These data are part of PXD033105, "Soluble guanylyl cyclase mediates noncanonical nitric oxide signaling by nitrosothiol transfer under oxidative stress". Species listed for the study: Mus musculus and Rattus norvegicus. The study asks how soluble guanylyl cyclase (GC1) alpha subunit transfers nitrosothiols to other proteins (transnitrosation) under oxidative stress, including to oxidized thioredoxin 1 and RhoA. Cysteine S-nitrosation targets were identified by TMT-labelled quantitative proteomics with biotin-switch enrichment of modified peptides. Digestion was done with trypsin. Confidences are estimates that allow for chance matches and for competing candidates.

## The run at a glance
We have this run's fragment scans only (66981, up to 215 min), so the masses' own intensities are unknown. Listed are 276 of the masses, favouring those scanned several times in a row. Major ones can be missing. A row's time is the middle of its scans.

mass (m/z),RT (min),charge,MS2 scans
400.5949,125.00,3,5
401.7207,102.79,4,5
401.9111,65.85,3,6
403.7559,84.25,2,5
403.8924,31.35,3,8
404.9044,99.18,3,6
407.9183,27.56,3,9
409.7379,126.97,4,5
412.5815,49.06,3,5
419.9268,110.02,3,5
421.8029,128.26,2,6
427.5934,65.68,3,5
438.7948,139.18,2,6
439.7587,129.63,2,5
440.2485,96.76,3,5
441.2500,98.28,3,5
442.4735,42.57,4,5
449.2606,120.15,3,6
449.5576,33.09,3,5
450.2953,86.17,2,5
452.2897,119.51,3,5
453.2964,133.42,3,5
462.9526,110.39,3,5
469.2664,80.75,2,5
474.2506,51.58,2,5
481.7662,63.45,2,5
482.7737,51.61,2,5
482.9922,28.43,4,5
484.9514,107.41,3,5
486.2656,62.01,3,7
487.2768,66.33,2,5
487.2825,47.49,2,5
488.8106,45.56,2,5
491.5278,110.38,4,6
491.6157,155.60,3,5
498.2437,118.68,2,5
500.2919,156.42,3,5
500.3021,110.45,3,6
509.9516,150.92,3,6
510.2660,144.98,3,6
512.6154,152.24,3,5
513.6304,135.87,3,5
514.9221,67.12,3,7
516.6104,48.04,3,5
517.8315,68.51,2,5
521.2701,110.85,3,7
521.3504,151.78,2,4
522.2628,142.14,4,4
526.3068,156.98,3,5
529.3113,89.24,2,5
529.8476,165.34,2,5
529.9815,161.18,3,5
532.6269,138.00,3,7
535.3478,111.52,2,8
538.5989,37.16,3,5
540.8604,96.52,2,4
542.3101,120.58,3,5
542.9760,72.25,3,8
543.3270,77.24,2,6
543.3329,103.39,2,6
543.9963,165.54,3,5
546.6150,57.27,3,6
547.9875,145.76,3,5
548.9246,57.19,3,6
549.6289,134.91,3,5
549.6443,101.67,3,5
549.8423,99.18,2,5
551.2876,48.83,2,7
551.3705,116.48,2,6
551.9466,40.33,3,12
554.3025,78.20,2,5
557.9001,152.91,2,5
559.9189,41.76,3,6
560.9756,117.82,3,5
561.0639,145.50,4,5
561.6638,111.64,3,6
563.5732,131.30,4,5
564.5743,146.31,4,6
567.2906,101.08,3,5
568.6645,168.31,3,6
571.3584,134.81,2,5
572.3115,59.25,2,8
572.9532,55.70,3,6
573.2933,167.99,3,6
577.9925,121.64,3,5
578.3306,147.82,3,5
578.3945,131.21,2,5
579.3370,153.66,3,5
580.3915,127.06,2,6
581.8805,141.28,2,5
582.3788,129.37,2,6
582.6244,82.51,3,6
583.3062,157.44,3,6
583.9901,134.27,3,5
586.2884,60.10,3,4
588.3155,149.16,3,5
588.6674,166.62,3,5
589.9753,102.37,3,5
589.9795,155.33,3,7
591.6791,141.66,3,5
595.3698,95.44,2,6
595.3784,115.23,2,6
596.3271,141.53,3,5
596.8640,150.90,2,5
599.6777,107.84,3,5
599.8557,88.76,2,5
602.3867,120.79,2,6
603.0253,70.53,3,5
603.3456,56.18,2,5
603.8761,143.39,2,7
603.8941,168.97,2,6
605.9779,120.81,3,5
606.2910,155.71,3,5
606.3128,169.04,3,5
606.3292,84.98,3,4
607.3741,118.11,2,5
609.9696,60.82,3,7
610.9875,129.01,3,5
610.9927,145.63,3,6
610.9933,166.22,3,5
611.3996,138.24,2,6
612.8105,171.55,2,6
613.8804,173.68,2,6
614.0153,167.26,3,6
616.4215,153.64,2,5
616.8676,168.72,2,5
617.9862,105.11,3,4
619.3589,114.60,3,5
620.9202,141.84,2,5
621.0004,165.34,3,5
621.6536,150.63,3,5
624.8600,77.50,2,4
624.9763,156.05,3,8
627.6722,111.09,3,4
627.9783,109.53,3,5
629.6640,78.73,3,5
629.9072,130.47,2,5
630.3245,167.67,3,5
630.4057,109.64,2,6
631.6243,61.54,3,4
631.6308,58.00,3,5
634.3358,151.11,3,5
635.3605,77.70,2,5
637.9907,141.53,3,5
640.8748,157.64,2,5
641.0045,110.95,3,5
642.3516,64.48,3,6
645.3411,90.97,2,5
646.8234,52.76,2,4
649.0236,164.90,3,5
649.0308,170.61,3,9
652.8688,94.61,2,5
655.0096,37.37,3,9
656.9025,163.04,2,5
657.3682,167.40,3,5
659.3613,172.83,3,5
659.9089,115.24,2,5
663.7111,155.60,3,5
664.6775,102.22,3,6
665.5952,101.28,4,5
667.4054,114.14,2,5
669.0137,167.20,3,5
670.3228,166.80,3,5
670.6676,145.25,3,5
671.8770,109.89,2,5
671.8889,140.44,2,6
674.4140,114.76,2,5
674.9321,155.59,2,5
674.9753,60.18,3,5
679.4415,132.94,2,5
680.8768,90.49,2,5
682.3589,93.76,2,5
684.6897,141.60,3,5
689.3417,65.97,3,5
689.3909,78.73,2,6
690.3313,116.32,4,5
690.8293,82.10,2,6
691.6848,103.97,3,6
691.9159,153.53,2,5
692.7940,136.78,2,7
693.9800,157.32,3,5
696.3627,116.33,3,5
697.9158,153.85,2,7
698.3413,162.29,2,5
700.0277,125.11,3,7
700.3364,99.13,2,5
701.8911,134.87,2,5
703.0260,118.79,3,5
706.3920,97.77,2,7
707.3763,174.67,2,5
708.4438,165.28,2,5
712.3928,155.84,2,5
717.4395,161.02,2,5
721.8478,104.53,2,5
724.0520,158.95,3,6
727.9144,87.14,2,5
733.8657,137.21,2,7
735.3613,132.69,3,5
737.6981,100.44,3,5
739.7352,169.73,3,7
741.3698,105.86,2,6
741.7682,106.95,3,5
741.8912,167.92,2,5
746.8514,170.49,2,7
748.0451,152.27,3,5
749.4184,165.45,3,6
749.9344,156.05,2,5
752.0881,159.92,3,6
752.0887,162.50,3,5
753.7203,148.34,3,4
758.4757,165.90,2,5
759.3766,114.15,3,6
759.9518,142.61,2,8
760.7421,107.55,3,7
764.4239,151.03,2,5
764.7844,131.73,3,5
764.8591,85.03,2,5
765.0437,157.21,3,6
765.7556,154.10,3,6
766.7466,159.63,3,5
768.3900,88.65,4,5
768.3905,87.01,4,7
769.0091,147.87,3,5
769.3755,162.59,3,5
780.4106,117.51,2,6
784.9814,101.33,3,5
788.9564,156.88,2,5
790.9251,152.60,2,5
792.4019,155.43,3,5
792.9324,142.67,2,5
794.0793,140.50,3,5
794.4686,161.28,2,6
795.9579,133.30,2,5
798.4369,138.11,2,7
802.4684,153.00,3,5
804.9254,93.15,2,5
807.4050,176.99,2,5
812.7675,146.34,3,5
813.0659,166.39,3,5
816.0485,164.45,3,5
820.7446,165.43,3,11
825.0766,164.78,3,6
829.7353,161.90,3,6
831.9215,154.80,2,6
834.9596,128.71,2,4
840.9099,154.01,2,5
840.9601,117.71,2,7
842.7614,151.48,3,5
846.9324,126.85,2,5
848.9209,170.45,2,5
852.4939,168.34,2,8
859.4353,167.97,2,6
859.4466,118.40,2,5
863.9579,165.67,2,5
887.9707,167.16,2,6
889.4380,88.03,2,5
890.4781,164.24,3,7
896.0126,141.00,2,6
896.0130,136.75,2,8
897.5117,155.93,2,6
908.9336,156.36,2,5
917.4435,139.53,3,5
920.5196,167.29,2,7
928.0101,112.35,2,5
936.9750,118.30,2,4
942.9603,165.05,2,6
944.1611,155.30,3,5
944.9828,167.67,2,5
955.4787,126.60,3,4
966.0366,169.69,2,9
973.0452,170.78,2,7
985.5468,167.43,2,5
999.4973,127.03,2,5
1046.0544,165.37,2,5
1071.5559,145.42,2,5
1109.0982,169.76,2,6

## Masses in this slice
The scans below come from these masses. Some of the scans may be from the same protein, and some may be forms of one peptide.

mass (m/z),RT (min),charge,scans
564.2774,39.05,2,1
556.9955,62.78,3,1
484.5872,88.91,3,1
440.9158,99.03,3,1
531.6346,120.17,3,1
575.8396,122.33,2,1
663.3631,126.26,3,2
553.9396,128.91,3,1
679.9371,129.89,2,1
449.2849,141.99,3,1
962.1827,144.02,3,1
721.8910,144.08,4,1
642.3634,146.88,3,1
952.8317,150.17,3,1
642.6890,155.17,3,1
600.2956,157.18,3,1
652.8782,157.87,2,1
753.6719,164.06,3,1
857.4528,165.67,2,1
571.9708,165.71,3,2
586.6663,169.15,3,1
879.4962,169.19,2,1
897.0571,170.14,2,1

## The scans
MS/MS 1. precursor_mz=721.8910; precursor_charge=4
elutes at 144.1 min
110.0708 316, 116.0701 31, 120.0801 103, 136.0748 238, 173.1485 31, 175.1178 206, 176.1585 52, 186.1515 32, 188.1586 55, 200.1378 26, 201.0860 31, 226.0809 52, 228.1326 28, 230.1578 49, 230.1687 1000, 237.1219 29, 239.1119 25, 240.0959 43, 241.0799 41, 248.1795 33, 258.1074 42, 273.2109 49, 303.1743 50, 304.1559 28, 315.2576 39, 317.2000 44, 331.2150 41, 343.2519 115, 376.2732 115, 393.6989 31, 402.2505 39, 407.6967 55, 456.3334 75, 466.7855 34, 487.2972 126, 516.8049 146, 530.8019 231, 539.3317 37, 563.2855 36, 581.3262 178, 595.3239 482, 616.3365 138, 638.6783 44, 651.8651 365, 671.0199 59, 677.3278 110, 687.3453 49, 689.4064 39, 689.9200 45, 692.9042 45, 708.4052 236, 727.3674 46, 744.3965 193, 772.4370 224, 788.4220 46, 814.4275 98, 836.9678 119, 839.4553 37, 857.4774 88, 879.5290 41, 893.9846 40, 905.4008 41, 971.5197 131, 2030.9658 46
Fragment annotation: 175.1178 y1, 230.1687 intact tag, 303.1743 y2, 317.2000 b1, 402.2505 b3++, 487.2972 y4, 530.8019 b5++, 595.3239 b6++, 616.3365 y5, 651.8651 b7++, 708.4052 b8++, 727.3674 y6-NH3, 744.3965 y6, 772.4370 b9++, 839.4553 y14-H2O++, 857.4774 y7, 971.5197 y8
ID: (tmt)-SK(tmt)EQEELLQQNQNLQEALQR (very high, 99%)

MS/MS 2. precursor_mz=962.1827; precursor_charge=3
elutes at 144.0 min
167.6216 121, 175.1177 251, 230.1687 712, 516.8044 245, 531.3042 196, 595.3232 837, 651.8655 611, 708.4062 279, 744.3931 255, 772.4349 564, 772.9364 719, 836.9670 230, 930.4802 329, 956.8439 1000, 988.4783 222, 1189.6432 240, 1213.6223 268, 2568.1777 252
Same neutral mass as scan 1, at another charge and at about the same time. Recurring here: scan 1's b6++, b7++, b8++, b9++, y1 and y6.
Fragment annotation: 175.1177 y1, 230.1687 intact tag, 595.3232 b6++, 651.8655 b7++, 708.4062 b8++, 744.3931 y6, 772.4349 b9++, 772.9364 b9++ isotope, 1189.6432 b6, 1213.6223 y10
ID: (tmt)-SK(tmt)EQEELLQQNQNLQEALQR (high, 90%)

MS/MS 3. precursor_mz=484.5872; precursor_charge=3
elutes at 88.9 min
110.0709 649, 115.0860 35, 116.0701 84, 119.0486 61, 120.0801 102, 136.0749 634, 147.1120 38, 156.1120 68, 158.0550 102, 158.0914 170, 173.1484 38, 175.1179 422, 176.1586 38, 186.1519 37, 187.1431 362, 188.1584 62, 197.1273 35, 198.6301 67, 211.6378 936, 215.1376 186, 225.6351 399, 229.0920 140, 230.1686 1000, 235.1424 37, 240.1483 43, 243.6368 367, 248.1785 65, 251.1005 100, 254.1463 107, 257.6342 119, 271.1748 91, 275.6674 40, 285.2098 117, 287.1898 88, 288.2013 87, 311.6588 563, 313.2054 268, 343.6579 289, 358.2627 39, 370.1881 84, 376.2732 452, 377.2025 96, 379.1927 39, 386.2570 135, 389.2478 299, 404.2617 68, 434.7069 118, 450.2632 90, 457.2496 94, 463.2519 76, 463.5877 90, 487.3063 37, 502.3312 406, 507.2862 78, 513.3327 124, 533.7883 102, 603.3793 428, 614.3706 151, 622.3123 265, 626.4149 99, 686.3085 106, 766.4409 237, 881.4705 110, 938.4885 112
Fragment annotation: 110.0709 imm. H, 136.0749 imm. Y, 158.0914 y1-NH3, 175.1179 y1, 230.1686 intact tag, 257.6342 b2++, 271.1748 y2-NH3, 288.2013 y2, 343.6579 b4++, 377.2025 b1, 389.2478 y3, 450.2632 b2-CH4SO, 463.2519 prec-CH4SO+++, 463.5877 prec-CH4SO+++ isotope, 502.3312 y4, 507.2862 b3-CH4SO, 603.3793 y5, 622.3123 b4-CH4SO, 686.3085 b4, 766.4409 y6, 881.4705 y7, 938.4885 y8
ID: (tmt)-M(ox)HGDYTLTLR (very high, 99%)

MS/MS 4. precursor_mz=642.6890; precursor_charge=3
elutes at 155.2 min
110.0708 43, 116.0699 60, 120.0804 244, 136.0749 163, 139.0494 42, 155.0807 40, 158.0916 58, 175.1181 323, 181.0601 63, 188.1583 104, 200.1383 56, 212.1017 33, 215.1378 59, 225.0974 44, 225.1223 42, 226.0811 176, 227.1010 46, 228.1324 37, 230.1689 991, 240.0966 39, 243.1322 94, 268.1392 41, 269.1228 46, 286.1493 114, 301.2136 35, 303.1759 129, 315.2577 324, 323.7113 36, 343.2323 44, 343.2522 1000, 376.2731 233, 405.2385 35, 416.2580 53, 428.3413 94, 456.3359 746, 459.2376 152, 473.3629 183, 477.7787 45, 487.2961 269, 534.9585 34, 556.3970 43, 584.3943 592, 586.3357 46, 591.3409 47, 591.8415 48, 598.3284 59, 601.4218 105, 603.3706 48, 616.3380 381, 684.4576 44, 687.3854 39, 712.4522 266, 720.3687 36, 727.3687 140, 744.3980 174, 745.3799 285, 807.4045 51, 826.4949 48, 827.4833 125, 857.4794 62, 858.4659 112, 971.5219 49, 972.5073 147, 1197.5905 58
Relative to scan 1, the neutral mass is about 958.49 Da lighter. Recurring here: scan 1's y1, y2, y4 and y5.
Fragment annotation: 158.0916 y1-NH3, 175.1181 y1, 200.1383 internal NL-CO, 215.1378 internal LQ(deam)-CO, 228.1324 internal NL, 230.1689 intact tag, 243.1322 internal LQ(deam), 286.1493 y2-NH3, 303.1759 y2, 315.2577 a1, 343.2522 b1, 416.2580 y3, 428.3413 a2, 456.3359 b2, 487.2961 y4, 556.3970 a3, 584.3943 b3, 598.3284 y5-H2O, 616.3380 y5, 684.4576 a4, 712.4522 b4, 727.3687 y6-H2O, 745.3799 y6, 826.4949 b5, 858.4659 y7, 972.5073 y8, 1197.5905 y10-NH3
ID: (tmt)-LLQQNQNLQ(deam)EALQR (moderate, 80%); alternatively (tmt)-LLQQNQN(deam)LQEALQR (very low, 15%)

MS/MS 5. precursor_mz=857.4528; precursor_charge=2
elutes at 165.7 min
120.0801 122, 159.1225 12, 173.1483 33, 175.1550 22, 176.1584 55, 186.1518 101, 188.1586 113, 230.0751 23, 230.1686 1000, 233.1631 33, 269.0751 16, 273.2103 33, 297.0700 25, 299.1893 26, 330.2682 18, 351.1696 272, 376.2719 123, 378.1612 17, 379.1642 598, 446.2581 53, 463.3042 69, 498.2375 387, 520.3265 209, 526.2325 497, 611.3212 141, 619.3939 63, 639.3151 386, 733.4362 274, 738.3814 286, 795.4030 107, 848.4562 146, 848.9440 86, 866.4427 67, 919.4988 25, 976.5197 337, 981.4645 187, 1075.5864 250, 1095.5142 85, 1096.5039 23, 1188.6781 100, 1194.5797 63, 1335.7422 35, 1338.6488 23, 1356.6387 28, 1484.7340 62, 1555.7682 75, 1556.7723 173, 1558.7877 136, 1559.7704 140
Fragment annotation: 120.0801 imm. F, 230.0751 internal DN, 230.1686 intact tag, 351.1696 a1, 376.2719 y1, 379.1642 b1, 463.3042 y2, 498.2375 a2, 520.3265 y3, 526.2325 b2, 611.3212 a3, 619.3939 y4, 639.3151 b3, 733.4362 y5, 738.3814 b4, 795.4030 b5, 848.4562 y6, 848.9440 prec-NH3++, 866.4427 b6, 919.4988 y7, 976.5197 y8, 981.4645 b7, 1075.5864 y9, 1095.5142 b8, 1188.6781 y10, 1194.5797 b9, 1335.7422 y11
ID: (tmt)-C(mmts)FIVGADNVGSK(tmt) (very high, 99%)

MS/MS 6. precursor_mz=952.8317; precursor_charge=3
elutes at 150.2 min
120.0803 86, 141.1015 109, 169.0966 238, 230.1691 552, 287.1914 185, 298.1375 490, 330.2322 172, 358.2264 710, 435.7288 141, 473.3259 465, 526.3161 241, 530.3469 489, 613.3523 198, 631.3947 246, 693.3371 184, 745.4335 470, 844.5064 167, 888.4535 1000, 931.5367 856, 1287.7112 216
Fragment annotation: 141.1015 internal AP-CO, 169.0966 internal AP, 230.1691 intact tag, 287.1914 b1, 298.1375 internal PAE, 330.2322 a2, 358.2264 b2, 473.3259 y2, 526.3161 b4, 530.3469 y3, 613.3523 b5, 631.3947 y4, 745.4335 y5, 844.5064 y6, 888.4535 b8, 931.5367 y7, 1287.7112 y11
ID: (tmt)-GAPASSSTPAEAELAGEGISVNTGPK(tmt) (high, 90%)

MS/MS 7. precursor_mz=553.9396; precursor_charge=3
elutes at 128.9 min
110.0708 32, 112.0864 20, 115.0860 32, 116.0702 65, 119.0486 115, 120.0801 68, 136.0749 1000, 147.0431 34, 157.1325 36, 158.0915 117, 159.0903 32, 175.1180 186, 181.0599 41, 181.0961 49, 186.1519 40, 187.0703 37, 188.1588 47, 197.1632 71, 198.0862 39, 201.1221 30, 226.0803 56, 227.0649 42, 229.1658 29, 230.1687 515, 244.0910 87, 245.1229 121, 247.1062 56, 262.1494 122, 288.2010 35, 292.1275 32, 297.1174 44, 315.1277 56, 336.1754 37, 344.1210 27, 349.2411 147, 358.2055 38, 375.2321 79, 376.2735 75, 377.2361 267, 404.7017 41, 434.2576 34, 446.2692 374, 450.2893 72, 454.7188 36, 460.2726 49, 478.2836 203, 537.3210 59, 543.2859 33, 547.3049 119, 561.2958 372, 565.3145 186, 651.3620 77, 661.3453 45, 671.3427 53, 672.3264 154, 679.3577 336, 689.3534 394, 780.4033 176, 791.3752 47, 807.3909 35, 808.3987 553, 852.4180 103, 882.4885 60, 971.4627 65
Fragment annotation: 112.0864 imm. R-NH3, 120.0801 imm. F, 136.0749 imm. Y, 158.0915 y1-NH3, 175.1180 y1, 187.0703 internal DA, 201.1221 internal LS, 226.0803 internal NE-H2O, 230.1687 intact tag, 244.0910 internal NE, 245.1229 y2-NH3, 262.1494 y2, 292.1275 internal YQ, 315.1277 internal QDA, 336.1754 y6-H2O++, 349.2411 a1, 358.2055 y3-NH3, 375.2321 y3, 377.2361 b1, 446.2692 y4, 450.2893 a2, 460.2726 b2-H2O, 478.2836 b2, 537.3210 a3, 543.2859 y5-H2O, 547.3049 b3-H2O, 561.2958 y5, 565.3145 b3, 651.3620 a4, 661.3453 b4-H2O, 671.3427 y6-H2O, 672.3264 y6-NH3, 679.3577 b4, 689.3534 y6, 780.4033 a5, 791.3752 b5-NH3, 808.3987 b5, 852.4180 y7, 971.4627 b6
ID: (tmt)-FTSNEYQDALSR (very high, 99%)

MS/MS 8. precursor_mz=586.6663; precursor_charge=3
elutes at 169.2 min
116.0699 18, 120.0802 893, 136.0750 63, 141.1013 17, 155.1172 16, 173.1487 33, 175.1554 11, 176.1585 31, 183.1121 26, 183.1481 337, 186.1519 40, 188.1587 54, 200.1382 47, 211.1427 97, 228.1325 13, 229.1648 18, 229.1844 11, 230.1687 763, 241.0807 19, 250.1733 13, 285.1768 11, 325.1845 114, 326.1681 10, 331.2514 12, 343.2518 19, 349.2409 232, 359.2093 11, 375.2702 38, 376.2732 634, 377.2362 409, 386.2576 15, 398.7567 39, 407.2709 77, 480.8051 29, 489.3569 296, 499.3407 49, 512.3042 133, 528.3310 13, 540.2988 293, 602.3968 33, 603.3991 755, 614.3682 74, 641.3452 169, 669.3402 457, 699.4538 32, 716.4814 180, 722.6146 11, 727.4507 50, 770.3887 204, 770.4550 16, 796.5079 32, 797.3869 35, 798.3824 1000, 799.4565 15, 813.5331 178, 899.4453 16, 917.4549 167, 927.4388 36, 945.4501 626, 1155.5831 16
Fragment annotation: 120.0802 imm. F, 136.0750 imm. Y, 183.1481 internal PI-CO, 200.1382 internal IN-CO, 211.1427 internal PI, 228.1325 internal IN, 230.1687 intact tag, 325.1845 internal PIN, 349.2409 a1, 376.2732 y1, 377.2362 b1, 398.7567 y5-NH3++, 407.2709 y5++, 480.8051 y6++, 489.3569 y2, 512.3042 a2, 540.2988 b2, 603.3991 y3, 641.3452 a3, 669.3402 b3, 699.4538 y4-NH3, 716.4814 y4, 770.3887 a4, 796.5079 y5-NH3, 798.3824 b4, 813.5331 y5, 917.4549 a5, 927.4388 b5-H2O, 945.4501 b5, 1155.5831 b7
ID: (tmt)-FYEEFPINLK(tmt) (very high, 99%)

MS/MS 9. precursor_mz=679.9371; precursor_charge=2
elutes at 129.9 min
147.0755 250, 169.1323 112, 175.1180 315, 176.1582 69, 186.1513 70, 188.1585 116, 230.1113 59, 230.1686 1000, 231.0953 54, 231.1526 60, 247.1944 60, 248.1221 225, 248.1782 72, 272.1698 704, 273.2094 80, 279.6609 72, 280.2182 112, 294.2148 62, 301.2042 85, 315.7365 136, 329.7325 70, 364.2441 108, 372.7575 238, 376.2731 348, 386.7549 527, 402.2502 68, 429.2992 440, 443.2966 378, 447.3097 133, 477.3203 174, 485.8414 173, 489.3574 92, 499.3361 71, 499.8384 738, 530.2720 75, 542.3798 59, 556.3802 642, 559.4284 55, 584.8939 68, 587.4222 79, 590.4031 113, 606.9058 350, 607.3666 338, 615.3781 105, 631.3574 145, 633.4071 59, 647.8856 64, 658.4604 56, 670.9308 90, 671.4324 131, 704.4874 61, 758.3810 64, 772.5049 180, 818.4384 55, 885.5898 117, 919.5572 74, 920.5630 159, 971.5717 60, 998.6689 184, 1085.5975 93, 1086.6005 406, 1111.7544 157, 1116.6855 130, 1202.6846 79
Fragment annotation: 147.0755 y1, 230.1113 y2-H2O, 230.1686 intact tag, 231.0953 y2-NH3, 248.1221 y2, 443.2966 b4++, 499.8384 b5++, 556.3802 b6++, 559.4284 a1, 587.4222 b1, 606.9058 b7++, 658.4604 b2, 670.9308 prec-H2O++, 671.4324 prec-H2O++ isotope, 772.5049 b3, 885.5898 b4, 998.6689 b5, 1111.7544 b6
ID: (tmt)-K(tmt)ANLLLTQ (very high, 99%)

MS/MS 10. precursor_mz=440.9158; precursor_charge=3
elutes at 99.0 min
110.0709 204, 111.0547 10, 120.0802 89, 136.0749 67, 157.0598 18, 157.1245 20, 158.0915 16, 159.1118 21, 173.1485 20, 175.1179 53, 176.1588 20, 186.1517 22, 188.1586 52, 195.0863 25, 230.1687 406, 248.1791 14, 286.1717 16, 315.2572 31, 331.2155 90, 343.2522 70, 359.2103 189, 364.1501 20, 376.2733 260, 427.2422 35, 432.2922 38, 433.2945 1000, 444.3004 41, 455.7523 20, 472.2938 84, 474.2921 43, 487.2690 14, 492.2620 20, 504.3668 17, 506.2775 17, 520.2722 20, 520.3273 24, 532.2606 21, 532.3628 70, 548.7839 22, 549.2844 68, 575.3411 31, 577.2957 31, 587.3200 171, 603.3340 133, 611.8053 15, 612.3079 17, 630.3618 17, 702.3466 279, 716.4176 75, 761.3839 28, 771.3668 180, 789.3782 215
Fragment annotation: 230.1687 intact tag, 331.2155 a1, 359.2103 b1, 376.2733 y1, 433.2945 y2, 444.3004 a2, 472.2938 b2, 532.3628 y3, 587.3200 b3, 702.3466 b4, 761.3839 a5, 771.3668 b5-H2O, 789.3782 b5
ID: (tmt)-EIDDSVGK(tmt) (very high, 99%)

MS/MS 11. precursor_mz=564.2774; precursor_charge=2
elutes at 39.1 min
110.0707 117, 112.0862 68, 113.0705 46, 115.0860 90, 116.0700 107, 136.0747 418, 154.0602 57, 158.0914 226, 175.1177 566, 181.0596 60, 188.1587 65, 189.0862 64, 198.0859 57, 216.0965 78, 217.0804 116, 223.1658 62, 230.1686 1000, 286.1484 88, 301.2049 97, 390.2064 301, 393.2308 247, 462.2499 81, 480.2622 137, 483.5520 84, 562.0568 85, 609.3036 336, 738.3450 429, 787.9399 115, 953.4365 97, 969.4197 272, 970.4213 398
Fragment annotation: 112.0862 imm. R-NH3, 136.0747 imm. Y, 158.0914 y1-NH3, 175.1177 y1, 189.0862 internal SE-CO, 198.0859 internal SQ-H2O, 216.0965 internal SQ, 217.0804 internal SE, 230.1686 intact tag, 286.1484 y2-NH3, 390.2064 y3, 393.2308 b1, 462.2499 b2-H2O, 480.2622 b2, 609.3036 b3, 738.3450 b4, 953.4365 b6
ID: (tmt)-YSEESQR (high, 95%)

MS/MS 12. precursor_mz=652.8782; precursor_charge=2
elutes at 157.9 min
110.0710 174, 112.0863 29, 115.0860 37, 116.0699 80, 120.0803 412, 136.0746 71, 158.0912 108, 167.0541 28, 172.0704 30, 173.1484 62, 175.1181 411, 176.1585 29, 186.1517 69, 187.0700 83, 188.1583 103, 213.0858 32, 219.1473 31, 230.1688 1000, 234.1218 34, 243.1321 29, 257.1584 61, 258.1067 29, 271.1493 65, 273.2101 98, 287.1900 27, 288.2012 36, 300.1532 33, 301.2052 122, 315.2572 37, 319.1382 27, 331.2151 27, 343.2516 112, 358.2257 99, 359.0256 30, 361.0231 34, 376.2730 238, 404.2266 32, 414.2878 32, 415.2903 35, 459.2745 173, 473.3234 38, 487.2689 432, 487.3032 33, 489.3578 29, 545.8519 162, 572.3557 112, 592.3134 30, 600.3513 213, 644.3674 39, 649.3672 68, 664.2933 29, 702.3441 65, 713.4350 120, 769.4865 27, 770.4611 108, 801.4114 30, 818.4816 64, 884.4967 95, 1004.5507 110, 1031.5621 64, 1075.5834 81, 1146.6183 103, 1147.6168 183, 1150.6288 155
Fragment annotation: 112.0863 imm. R-NH3, 120.0803 imm. F, 158.0912 y1-NH3, 172.0704 internal GN, 175.1181 y1, 187.0700 internal GE, 230.1688 intact tag, 243.1321 internal EL, 257.1584 y2-NH3, 273.2101 a1, 300.1532 internal GEL, 301.2052 b1, 319.1382 internal GNF, 358.2257 b2, 404.2266 y3-NH3, 459.2745 a3, 487.2689 b3, 572.3557 a4, 592.3134 y5, 600.3513 b4, 644.3674 prec-NH3++, 713.4350 b5, 770.4611 b6, 818.4816 y7, 884.4967 b7, 1004.5507 y9, 1031.5621 b8
ID: (tmt)-AGELIGNFVR (very high, 99%)

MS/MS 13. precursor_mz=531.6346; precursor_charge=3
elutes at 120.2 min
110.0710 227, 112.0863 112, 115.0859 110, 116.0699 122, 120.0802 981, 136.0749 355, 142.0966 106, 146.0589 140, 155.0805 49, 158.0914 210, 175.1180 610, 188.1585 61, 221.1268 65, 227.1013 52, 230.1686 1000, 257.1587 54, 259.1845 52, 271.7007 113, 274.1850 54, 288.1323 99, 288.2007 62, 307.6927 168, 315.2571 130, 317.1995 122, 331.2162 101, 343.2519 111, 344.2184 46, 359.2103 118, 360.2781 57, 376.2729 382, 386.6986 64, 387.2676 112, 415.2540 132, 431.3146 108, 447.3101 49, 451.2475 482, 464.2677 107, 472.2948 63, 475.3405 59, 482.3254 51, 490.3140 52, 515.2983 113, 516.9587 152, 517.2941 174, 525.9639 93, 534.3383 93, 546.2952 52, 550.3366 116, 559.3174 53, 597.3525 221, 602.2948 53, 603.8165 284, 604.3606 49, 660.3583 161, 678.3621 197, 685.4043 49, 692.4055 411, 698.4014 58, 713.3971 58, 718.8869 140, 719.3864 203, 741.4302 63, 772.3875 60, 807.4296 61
Fragment annotation: 112.0863 imm. R-NH3, 120.0802 imm. F, 158.0914 y1-NH3, 175.1180 y1, 230.1686 intact tag, 257.1587 y2-NH3, 274.1850 y2, 307.6927 b3++, 315.2571 a1, 343.2519 b1, 387.2676 y3, 451.2475 b6++, 482.3254 b2-NH3, 525.9639 prec-NH3+++, 534.3383 y4, 597.3525 b3-NH3, 603.8165 b9++, 660.3583 b10++, 692.4055 y6, 698.4014 b4-NH3, 807.4296 y7
ID: (tmt)-LRDTADGTFLVR (very high, 99%)

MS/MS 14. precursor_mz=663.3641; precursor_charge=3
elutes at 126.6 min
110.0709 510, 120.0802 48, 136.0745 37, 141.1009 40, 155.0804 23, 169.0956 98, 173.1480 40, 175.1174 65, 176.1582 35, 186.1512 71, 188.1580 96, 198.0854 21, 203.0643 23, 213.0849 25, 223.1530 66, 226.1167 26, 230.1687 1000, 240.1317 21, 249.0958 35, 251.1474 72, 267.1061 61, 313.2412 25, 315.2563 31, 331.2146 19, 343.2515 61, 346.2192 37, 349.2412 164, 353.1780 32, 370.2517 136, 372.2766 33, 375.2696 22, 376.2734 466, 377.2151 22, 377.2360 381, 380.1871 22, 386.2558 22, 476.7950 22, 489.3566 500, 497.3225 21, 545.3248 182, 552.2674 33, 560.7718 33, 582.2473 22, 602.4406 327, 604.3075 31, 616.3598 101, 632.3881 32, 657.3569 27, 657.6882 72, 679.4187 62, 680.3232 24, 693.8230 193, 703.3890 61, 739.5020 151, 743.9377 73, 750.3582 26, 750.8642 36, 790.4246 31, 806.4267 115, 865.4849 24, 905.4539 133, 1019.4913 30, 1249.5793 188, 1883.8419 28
Fragment annotation: 110.0709 imm. H, 120.0802 imm. F, 141.1009 internal PA-CO, 169.0956 internal PA, 203.0643 internal SD, 223.1530 internal HL-CO, 230.1687 intact tag, 240.1317 internal PAA, 249.0958 internal EH-H2O, 251.1474 internal HL, 267.1061 internal EH, 349.2412 a1, 370.2517 y4++, 376.2734 y1, 377.2360 b1, 380.1871 internal EHL, 489.3566 y2, 545.3248 b3, 602.4406 y3, 616.3598 b4, 657.3569 prec-H2O+++, 657.6882 prec-NH3+++, 693.8230 b11++, 703.3890 b5, 739.5020 y4, 750.3582 b12++, 750.8642 b12++ isotope, 790.4246 b6, 806.4267 y13++, 905.4539 b7, 1019.4913 b8, 1249.5793 b10
ID: (tmt)-FPAASSDNTEHLIK(tmt) (very high, 99%)

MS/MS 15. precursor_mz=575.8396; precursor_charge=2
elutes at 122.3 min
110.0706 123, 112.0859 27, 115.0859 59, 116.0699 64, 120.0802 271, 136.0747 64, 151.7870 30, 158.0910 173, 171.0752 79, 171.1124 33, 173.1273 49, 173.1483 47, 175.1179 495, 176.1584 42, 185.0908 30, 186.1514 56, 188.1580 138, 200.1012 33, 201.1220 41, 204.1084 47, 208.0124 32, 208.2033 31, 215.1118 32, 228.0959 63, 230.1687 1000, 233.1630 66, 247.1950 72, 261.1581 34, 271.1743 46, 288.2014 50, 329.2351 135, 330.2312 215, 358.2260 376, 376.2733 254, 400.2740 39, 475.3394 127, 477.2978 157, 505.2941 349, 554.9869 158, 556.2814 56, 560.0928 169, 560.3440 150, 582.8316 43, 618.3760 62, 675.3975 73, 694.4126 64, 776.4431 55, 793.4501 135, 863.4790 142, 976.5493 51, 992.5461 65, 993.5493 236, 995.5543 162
Fragment annotation: 112.0859 imm. R-NH3, 120.0802 imm. F, 158.0910 y1-NH3, 171.1124 internal LG, 173.1273 internal SL-CO, 175.1179 y1, 201.1220 internal SL, 230.1687 intact tag, 233.1630 internal FL-CO, 261.1581 internal FL, 271.1743 y2-NH3, 288.2014 y2, 330.2312 a1, 358.2260 b1, 477.2978 a2, 505.2941 b2, 618.3760 b3, 675.3975 b4, 776.4431 b5, 793.4501 y7, 863.4790 b6, 976.5493 b7
ID: (tmt)-QFLGTSLR (very high, 99%)

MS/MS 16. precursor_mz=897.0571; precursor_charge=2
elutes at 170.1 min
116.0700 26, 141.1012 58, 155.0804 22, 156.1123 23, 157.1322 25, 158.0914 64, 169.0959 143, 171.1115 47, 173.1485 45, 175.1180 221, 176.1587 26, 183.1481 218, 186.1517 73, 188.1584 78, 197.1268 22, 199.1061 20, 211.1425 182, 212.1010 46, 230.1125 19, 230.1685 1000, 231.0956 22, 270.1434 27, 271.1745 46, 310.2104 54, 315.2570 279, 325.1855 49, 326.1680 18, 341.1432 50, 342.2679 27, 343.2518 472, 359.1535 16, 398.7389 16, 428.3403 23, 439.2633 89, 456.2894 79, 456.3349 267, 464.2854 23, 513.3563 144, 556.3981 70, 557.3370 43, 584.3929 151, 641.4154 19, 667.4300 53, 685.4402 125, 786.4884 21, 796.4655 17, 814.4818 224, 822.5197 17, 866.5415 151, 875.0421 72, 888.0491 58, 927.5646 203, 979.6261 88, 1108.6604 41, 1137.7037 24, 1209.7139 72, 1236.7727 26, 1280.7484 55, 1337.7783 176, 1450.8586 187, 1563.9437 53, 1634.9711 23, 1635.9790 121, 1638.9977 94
Fragment annotation: 141.1012 internal PA-CO, 158.0914 y1-NH3, 169.0959 internal PA, 171.1115 internal LG, 175.1180 y1, 183.1481 internal LP-CO, 199.1061 internal TP, 211.1425 internal LP, 212.1010 internal GAT-H2O, 230.1125 internal GAT, 230.1685 intact tag, 231.0956 internal TE, 270.1434 internal TPA, 271.1745 y2-NH3, 310.2104 internal PIV, 315.2570 a1, 343.2518 b1, 359.1535 internal GATE, 428.3403 a2, 439.2633 y4-NH3, 456.2894 y4, 456.3349 b2, 513.3563 b3, 556.3981 a4, 557.3370 y5, 584.3929 b4, 667.4300 b5-H2O, 685.4402 b5, 786.4884 a6, 796.4655 b6-H2O, 814.4818 b6, 866.5415 y8, 888.0491 prec-H2O++, 927.5646 b7, 979.6261 y9, 1108.6604 y10, 1137.7037 b9, 1209.7139 y11, 1236.7727 b10, 1280.7484 y12, 1337.7783 y13, 1450.8586 y14
ID: (tmt)-LLGATELPIVTPALR (very high, 99%)

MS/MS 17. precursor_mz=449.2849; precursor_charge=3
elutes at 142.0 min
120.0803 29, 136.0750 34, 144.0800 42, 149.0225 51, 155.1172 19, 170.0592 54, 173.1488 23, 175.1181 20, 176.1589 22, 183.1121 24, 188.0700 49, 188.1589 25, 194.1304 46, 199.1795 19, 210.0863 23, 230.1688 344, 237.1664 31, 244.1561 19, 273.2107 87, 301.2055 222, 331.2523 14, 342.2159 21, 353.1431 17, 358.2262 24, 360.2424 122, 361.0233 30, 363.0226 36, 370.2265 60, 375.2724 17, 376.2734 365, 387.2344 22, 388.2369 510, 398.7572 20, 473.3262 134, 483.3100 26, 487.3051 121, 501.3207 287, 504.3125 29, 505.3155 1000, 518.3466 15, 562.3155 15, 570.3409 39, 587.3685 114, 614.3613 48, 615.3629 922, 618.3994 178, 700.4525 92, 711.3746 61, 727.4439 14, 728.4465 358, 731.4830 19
Fragment annotation: 230.1688 intact tag, 244.1561 y2-H2O++, 273.2107 a1, 301.2055 b1, 360.2424 a2, 370.2265 b2-H2O, 376.2734 y1, 388.2369 b2, 473.3262 a3, 483.3100 b3-H2O, 487.3051 y2-H2O, 501.3207 b3, 505.3155 y2, 587.3685 a4, 615.3629 b4, 618.3994 y3, 700.4525 a5, 728.4465 b5, 731.4830 y4
ID: (tmt)-ASLNLIEK(tmt) (very high, 99%)

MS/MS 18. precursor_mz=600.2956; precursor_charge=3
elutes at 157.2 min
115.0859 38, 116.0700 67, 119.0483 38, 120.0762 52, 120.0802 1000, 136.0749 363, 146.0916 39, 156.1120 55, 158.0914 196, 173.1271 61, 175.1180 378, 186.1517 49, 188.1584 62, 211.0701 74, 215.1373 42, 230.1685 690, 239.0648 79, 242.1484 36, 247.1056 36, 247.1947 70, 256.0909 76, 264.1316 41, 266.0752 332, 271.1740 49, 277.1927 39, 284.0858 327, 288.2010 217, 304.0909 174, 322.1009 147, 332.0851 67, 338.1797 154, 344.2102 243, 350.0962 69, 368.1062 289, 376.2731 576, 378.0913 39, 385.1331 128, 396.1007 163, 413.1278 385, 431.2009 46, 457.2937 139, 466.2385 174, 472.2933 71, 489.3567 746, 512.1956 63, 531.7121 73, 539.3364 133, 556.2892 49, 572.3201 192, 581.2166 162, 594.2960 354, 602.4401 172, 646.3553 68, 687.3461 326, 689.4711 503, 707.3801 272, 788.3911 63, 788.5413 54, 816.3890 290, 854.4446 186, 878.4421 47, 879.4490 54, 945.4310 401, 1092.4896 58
Fragment annotation: 120.0802 imm. F, 136.0749 imm. Y, 158.0914 y1-NH3, 175.1180 y1, 230.1685 intact tag, 242.1484 internal LQ, 338.1797 y2, 344.2102 b1, 457.2937 b2, 466.2385 y3, 572.3201 b3, 594.2960 y4, 687.3461 b4, 707.3801 y5, 788.3911 a5, 816.3890 b5, 854.4446 y6, 945.4310 b6, 1092.4896 b7
ID: (tmt)-NLDDEEFLQQYR (very high, 99%)

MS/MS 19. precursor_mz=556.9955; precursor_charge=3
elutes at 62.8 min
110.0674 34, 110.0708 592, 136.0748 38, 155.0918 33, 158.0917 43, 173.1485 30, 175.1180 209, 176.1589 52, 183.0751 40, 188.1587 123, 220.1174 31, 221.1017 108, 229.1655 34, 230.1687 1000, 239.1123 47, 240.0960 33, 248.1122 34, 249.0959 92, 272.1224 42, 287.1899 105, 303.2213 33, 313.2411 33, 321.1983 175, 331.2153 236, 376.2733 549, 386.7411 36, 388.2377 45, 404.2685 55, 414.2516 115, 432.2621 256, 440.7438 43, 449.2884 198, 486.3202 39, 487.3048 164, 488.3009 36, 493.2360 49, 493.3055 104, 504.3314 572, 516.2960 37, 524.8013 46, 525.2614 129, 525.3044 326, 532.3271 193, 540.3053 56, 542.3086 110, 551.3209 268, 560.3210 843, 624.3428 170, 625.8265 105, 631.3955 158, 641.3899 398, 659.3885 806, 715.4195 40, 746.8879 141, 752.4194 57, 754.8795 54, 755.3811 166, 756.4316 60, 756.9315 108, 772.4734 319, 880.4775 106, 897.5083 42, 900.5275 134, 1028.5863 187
Fragment annotation: 110.0708 imm. H, 230.1687 intact tag, 303.2213 a1, 321.1983 y3++, 331.2153 b1, 376.2733 y1, 404.2685 a2, 414.2516 b2-H2O, 432.2621 b2, 440.7438 y5-NH3++, 486.3202 y2-H2O, 487.3048 y2-NH3, 504.3314 y2, 532.3271 a3, 542.3086 b3-H2O, 551.3209 prec-NH3+++, 560.3210 b3, 631.3955 a4, 641.3899 y3, 659.3885 b4, 752.4194 y4-NH3, 772.4734 b5, 880.4775 y5-NH3, 897.5083 y5, 900.5275 b6, 1028.5863 b7
ID: (tmt)-TTQVIQQHQK(tmt) (very high, 99%)

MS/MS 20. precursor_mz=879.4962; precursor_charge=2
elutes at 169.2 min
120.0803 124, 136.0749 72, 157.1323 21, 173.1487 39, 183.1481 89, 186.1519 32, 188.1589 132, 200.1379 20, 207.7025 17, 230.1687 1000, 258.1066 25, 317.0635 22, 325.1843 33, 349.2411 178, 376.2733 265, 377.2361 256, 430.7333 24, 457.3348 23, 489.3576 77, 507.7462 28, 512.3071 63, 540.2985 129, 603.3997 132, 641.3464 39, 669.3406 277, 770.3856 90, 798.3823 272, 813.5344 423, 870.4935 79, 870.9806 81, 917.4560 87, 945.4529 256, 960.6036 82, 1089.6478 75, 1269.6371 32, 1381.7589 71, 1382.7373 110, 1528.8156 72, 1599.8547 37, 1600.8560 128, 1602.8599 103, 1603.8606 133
Same neutral mass as scan 8, in a different charge state and at about the same time. Recurring here: scan 8's b2, b3, b4, b5, y1, y2, y3 and y5.
Fragment annotation: 120.0803 imm. F, 136.0749 imm. Y, 230.1687 intact tag, 325.1843 internal PIN, 349.2411 a1, 376.2733 y1, 377.2361 b1, 489.3576 y2, 512.3071 a2, 540.2985 b2, 603.3997 y3, 641.3464 a3, 669.3406 b3, 770.3856 a4, 798.3823 b4, 813.5344 y5, 870.4935 prec-H2O++, 870.9806 prec-NH3++, 917.4560 a5, 945.4529 b5, 960.6036 y6, 1089.6478 y7, 1269.6371 b8, 1381.7589 y9
ID: (tmt)-FYEEFPINLK(tmt) (very high, 99%)

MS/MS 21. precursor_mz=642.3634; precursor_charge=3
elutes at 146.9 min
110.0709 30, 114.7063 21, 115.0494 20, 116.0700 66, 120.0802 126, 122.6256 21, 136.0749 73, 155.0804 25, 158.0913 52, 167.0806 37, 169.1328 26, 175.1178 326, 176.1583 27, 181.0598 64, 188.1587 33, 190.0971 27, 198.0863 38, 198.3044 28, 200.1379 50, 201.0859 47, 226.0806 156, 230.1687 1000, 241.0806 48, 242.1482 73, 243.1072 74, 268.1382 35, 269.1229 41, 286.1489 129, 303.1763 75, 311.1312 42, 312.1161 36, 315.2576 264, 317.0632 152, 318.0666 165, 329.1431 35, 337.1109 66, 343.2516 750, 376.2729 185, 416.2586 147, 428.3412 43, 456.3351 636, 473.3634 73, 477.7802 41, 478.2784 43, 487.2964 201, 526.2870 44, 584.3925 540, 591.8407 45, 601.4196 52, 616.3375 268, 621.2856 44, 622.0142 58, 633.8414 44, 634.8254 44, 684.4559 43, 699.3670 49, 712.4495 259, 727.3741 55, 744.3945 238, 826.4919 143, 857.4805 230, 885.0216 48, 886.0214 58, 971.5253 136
Relative to scan 1, this peptide measures about 959.47 Da lighter. The peaks in common include that scan's y1, y2, y4, y5, y6, y7 and y8.
Fragment annotation: 158.0913 y1-NH3, 175.1178 y1, 201.0859 internal EA, 230.1687 intact tag, 242.1482 internal LQ, 243.1072 internal QN, 286.1489 y2-NH3, 303.1763 y2, 311.1312 internal QEA-H2O, 315.2576 a1, 329.1431 internal QEA, 343.2516 b1, 416.2586 y3, 428.3412 a2, 456.3351 b2, 487.2964 y4, 584.3925 b3, 616.3375 y5, 684.4559 a4, 712.4495 b4, 727.3741 y6-NH3, 744.3945 y6, 826.4919 b5, 857.4805 y7, 971.5253 y8
ID: (tmt)-LLQQNQNLQEALQR (very high, 99%)

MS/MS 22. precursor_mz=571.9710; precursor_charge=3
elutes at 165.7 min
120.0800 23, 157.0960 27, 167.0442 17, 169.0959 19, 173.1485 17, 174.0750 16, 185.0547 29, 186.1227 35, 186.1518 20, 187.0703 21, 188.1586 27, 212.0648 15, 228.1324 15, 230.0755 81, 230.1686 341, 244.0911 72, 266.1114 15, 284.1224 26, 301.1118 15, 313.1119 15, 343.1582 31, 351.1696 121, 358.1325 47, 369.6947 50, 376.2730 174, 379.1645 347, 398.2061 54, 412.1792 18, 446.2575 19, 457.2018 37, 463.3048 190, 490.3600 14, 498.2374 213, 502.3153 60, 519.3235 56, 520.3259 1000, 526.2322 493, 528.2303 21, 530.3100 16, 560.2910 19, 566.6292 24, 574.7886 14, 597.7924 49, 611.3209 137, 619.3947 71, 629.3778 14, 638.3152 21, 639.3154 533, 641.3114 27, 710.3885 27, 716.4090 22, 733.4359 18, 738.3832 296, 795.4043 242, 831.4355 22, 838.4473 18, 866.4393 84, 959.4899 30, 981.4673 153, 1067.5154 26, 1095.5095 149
The same neutral mass as scan 5, in a different charge state and at about the same time. Recurring here: scan 5's b6, b7, b8, y1, y2, y3, y4 and y5.
Fragment annotation: 120.0800 imm. F, 157.0960 internal VG, 187.0703 internal AD, 228.1324 internal VGA, 230.0755 internal DN, 230.1686 intact tag, 244.0911 internal GAD, 301.1118 internal ADN, 343.1582 internal VGAD, 351.1696 a1, 358.1325 internal GADN, 376.2730 y1, 379.1645 b1, 463.3048 y2, 498.2374 a2, 502.3153 y3-H2O, 520.3259 y3, 526.2322 b2, 611.3209 a3, 619.3947 y4, 639.3154 b3, 710.3885 a4, 716.4090 y5-NH3, 733.4359 y5, 738.3832 b4, 795.4043 b5, 831.4355 y6-NH3, 838.4473 a6, 866.4393 b6, 959.4899 y8-NH3, 981.4673 b7, 1067.5154 a8, 1095.5095 b8
ID: (tmt)-C(mmts)FIVGADNVGSK(tmt) (very high, 99%)

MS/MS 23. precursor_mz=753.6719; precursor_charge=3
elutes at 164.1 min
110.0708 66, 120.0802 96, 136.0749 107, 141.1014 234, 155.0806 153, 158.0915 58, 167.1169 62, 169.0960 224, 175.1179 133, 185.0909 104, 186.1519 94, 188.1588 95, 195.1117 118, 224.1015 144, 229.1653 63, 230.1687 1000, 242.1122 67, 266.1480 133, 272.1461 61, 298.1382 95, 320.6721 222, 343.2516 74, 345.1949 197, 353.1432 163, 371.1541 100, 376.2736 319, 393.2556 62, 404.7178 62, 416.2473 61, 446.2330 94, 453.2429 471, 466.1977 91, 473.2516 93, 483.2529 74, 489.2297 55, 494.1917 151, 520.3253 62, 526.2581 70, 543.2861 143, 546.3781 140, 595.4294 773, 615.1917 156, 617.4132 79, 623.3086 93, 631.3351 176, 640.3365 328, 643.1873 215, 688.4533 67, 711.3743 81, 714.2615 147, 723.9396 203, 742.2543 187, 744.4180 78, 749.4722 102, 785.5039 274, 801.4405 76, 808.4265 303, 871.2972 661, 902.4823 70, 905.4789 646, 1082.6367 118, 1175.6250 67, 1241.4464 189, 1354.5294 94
Fragment annotation: 141.1014 internal PA-CO, 155.0806 internal PG, 158.0915 y1-NH3, 167.1169 internal PP-CO, 169.0960 internal PA, 175.1179 y1, 185.0909 internal PS, 195.1117 internal PP, 224.1015 internal PGS-H2O, 230.1687 intact tag, 242.1122 internal PGS, 266.1480 internal PPA, 272.1461 y5++, 320.6721 y6++, 345.1949 b1, 371.1541 internal EPGS, 404.7178 y8++, 446.2330 y4, 453.2429 y9++, 466.1977 a2, 494.1917 b2, 526.2581 y5-NH3, 543.2861 y5, 615.1917 a3, 623.3086 y6-NH3, 640.3365 y6, 643.1873 b3, 711.3743 y7, 714.2615 a4, 742.2543 b4, 808.4265 y8, 871.2972 b5, 905.4789 y9, 1241.4464 b9, 1354.5294 b10
ID: (tmt)-DC(mmts)C(mmts)VEPGSELPPAPPPSSR (very high, 99%)

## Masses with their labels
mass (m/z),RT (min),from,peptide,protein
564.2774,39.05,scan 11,(tmt)-YSEESQR,Olr1
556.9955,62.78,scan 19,(tmt)-TTQVIQQHQK(tmt),Galns
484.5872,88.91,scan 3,(tmt)-M(ox)HGDYTLTLR,Pik3r1
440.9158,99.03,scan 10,(tmt)-EIDDSVGK(tmt),Galns
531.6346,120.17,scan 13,(tmt)-LRDTADGTFLVR,Pik3r1
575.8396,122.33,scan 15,(tmt)-QFLGTSLR,Galns
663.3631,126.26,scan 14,(tmt)-FPAASSDNTEHLIK(tmt),Pik3r1
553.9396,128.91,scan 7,(tmt)-FTSNEYQDALSR,Galns
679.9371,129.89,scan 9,(tmt)-K(tmt)ANLLLTQ,Olr1
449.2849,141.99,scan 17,(tmt)-ASLNLIEK(tmt),Kpna2
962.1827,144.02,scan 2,(tmt)-SK(tmt)EQEELLQQNQNLQEALQR,Olr1
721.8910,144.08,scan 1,(tmt)-SK(tmt)EQEELLQQNQNLQEALQR,Olr1
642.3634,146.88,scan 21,(tmt)-LLQQNQNLQEALQR,Olr1
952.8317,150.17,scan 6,(tmt)-GAPASSSTPAEAELAGEGISVNTGPK(tmt),Pdcl
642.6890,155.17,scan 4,(tmt)-LLQQNQNLQ(deam)EALQR (site uncertain),Olr1
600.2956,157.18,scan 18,(tmt)-NLDDEEFLQQYR,Pdcl
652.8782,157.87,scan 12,(tmt)-AGELIGNFVR,Pdcl
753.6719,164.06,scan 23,(tmt)-DC(mmts)C(mmts)VEPGSELPPAPPPSSR,Camk1
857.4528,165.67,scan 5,(tmt)-C(mmts)FIVGADNVGSK(tmt),Rplp0
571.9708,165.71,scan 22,(tmt)-C(mmts)FIVGADNVGSK(tmt),Rplp0
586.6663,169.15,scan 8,(tmt)-FYEEFPINLK(tmt),Galns
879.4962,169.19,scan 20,(tmt)-FYEEFPINLK(tmt),Galns
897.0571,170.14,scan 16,(tmt)-LLGATELPIVTPALR,Kpna2

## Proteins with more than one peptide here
- Scans 1, 2, 4, 9, 11 and 21: 4 peptides of Oxidized low-density lipoprotein receptor 1 (Olr1, O70156, Rattus norvegicus). These scans cover residues 122-135, 185-191, 208-227 and 357-364 of its 364 residues.
- Scans 3, 13 and 14: 3 peptides of Phosphatidylinositol 3-kinase regulatory subunit alpha (Pik3r1, P26450, Mus musculus). These scans cover residues 275-288, 347-358 and 364-373 of its 724 residues.
- Scans 6, 12 and 18: 3 peptides of Phosducin-like protein (Pdcl, Q63737, Rattus norvegicus). These scans cover residues 35-60, 130-141 and 241-250 of its 301 residues.
- Scans 7, 8, 10, 15, 19 and 20: 5 peptides of N-acetylgalactosamine-6-sulfatase (Galns, Q32KJ6, Rattus norvegicus). These scans cover residues 191-200, 246-253, 262-269 and 458-479 of its 524 residues.
- Scans 16 and 17: 2 peptides of Importin subunit alpha-1 (Kpna2, P52293, Mus musculus). These scans cover residues 301-315 and 487-494 of its 529 residues.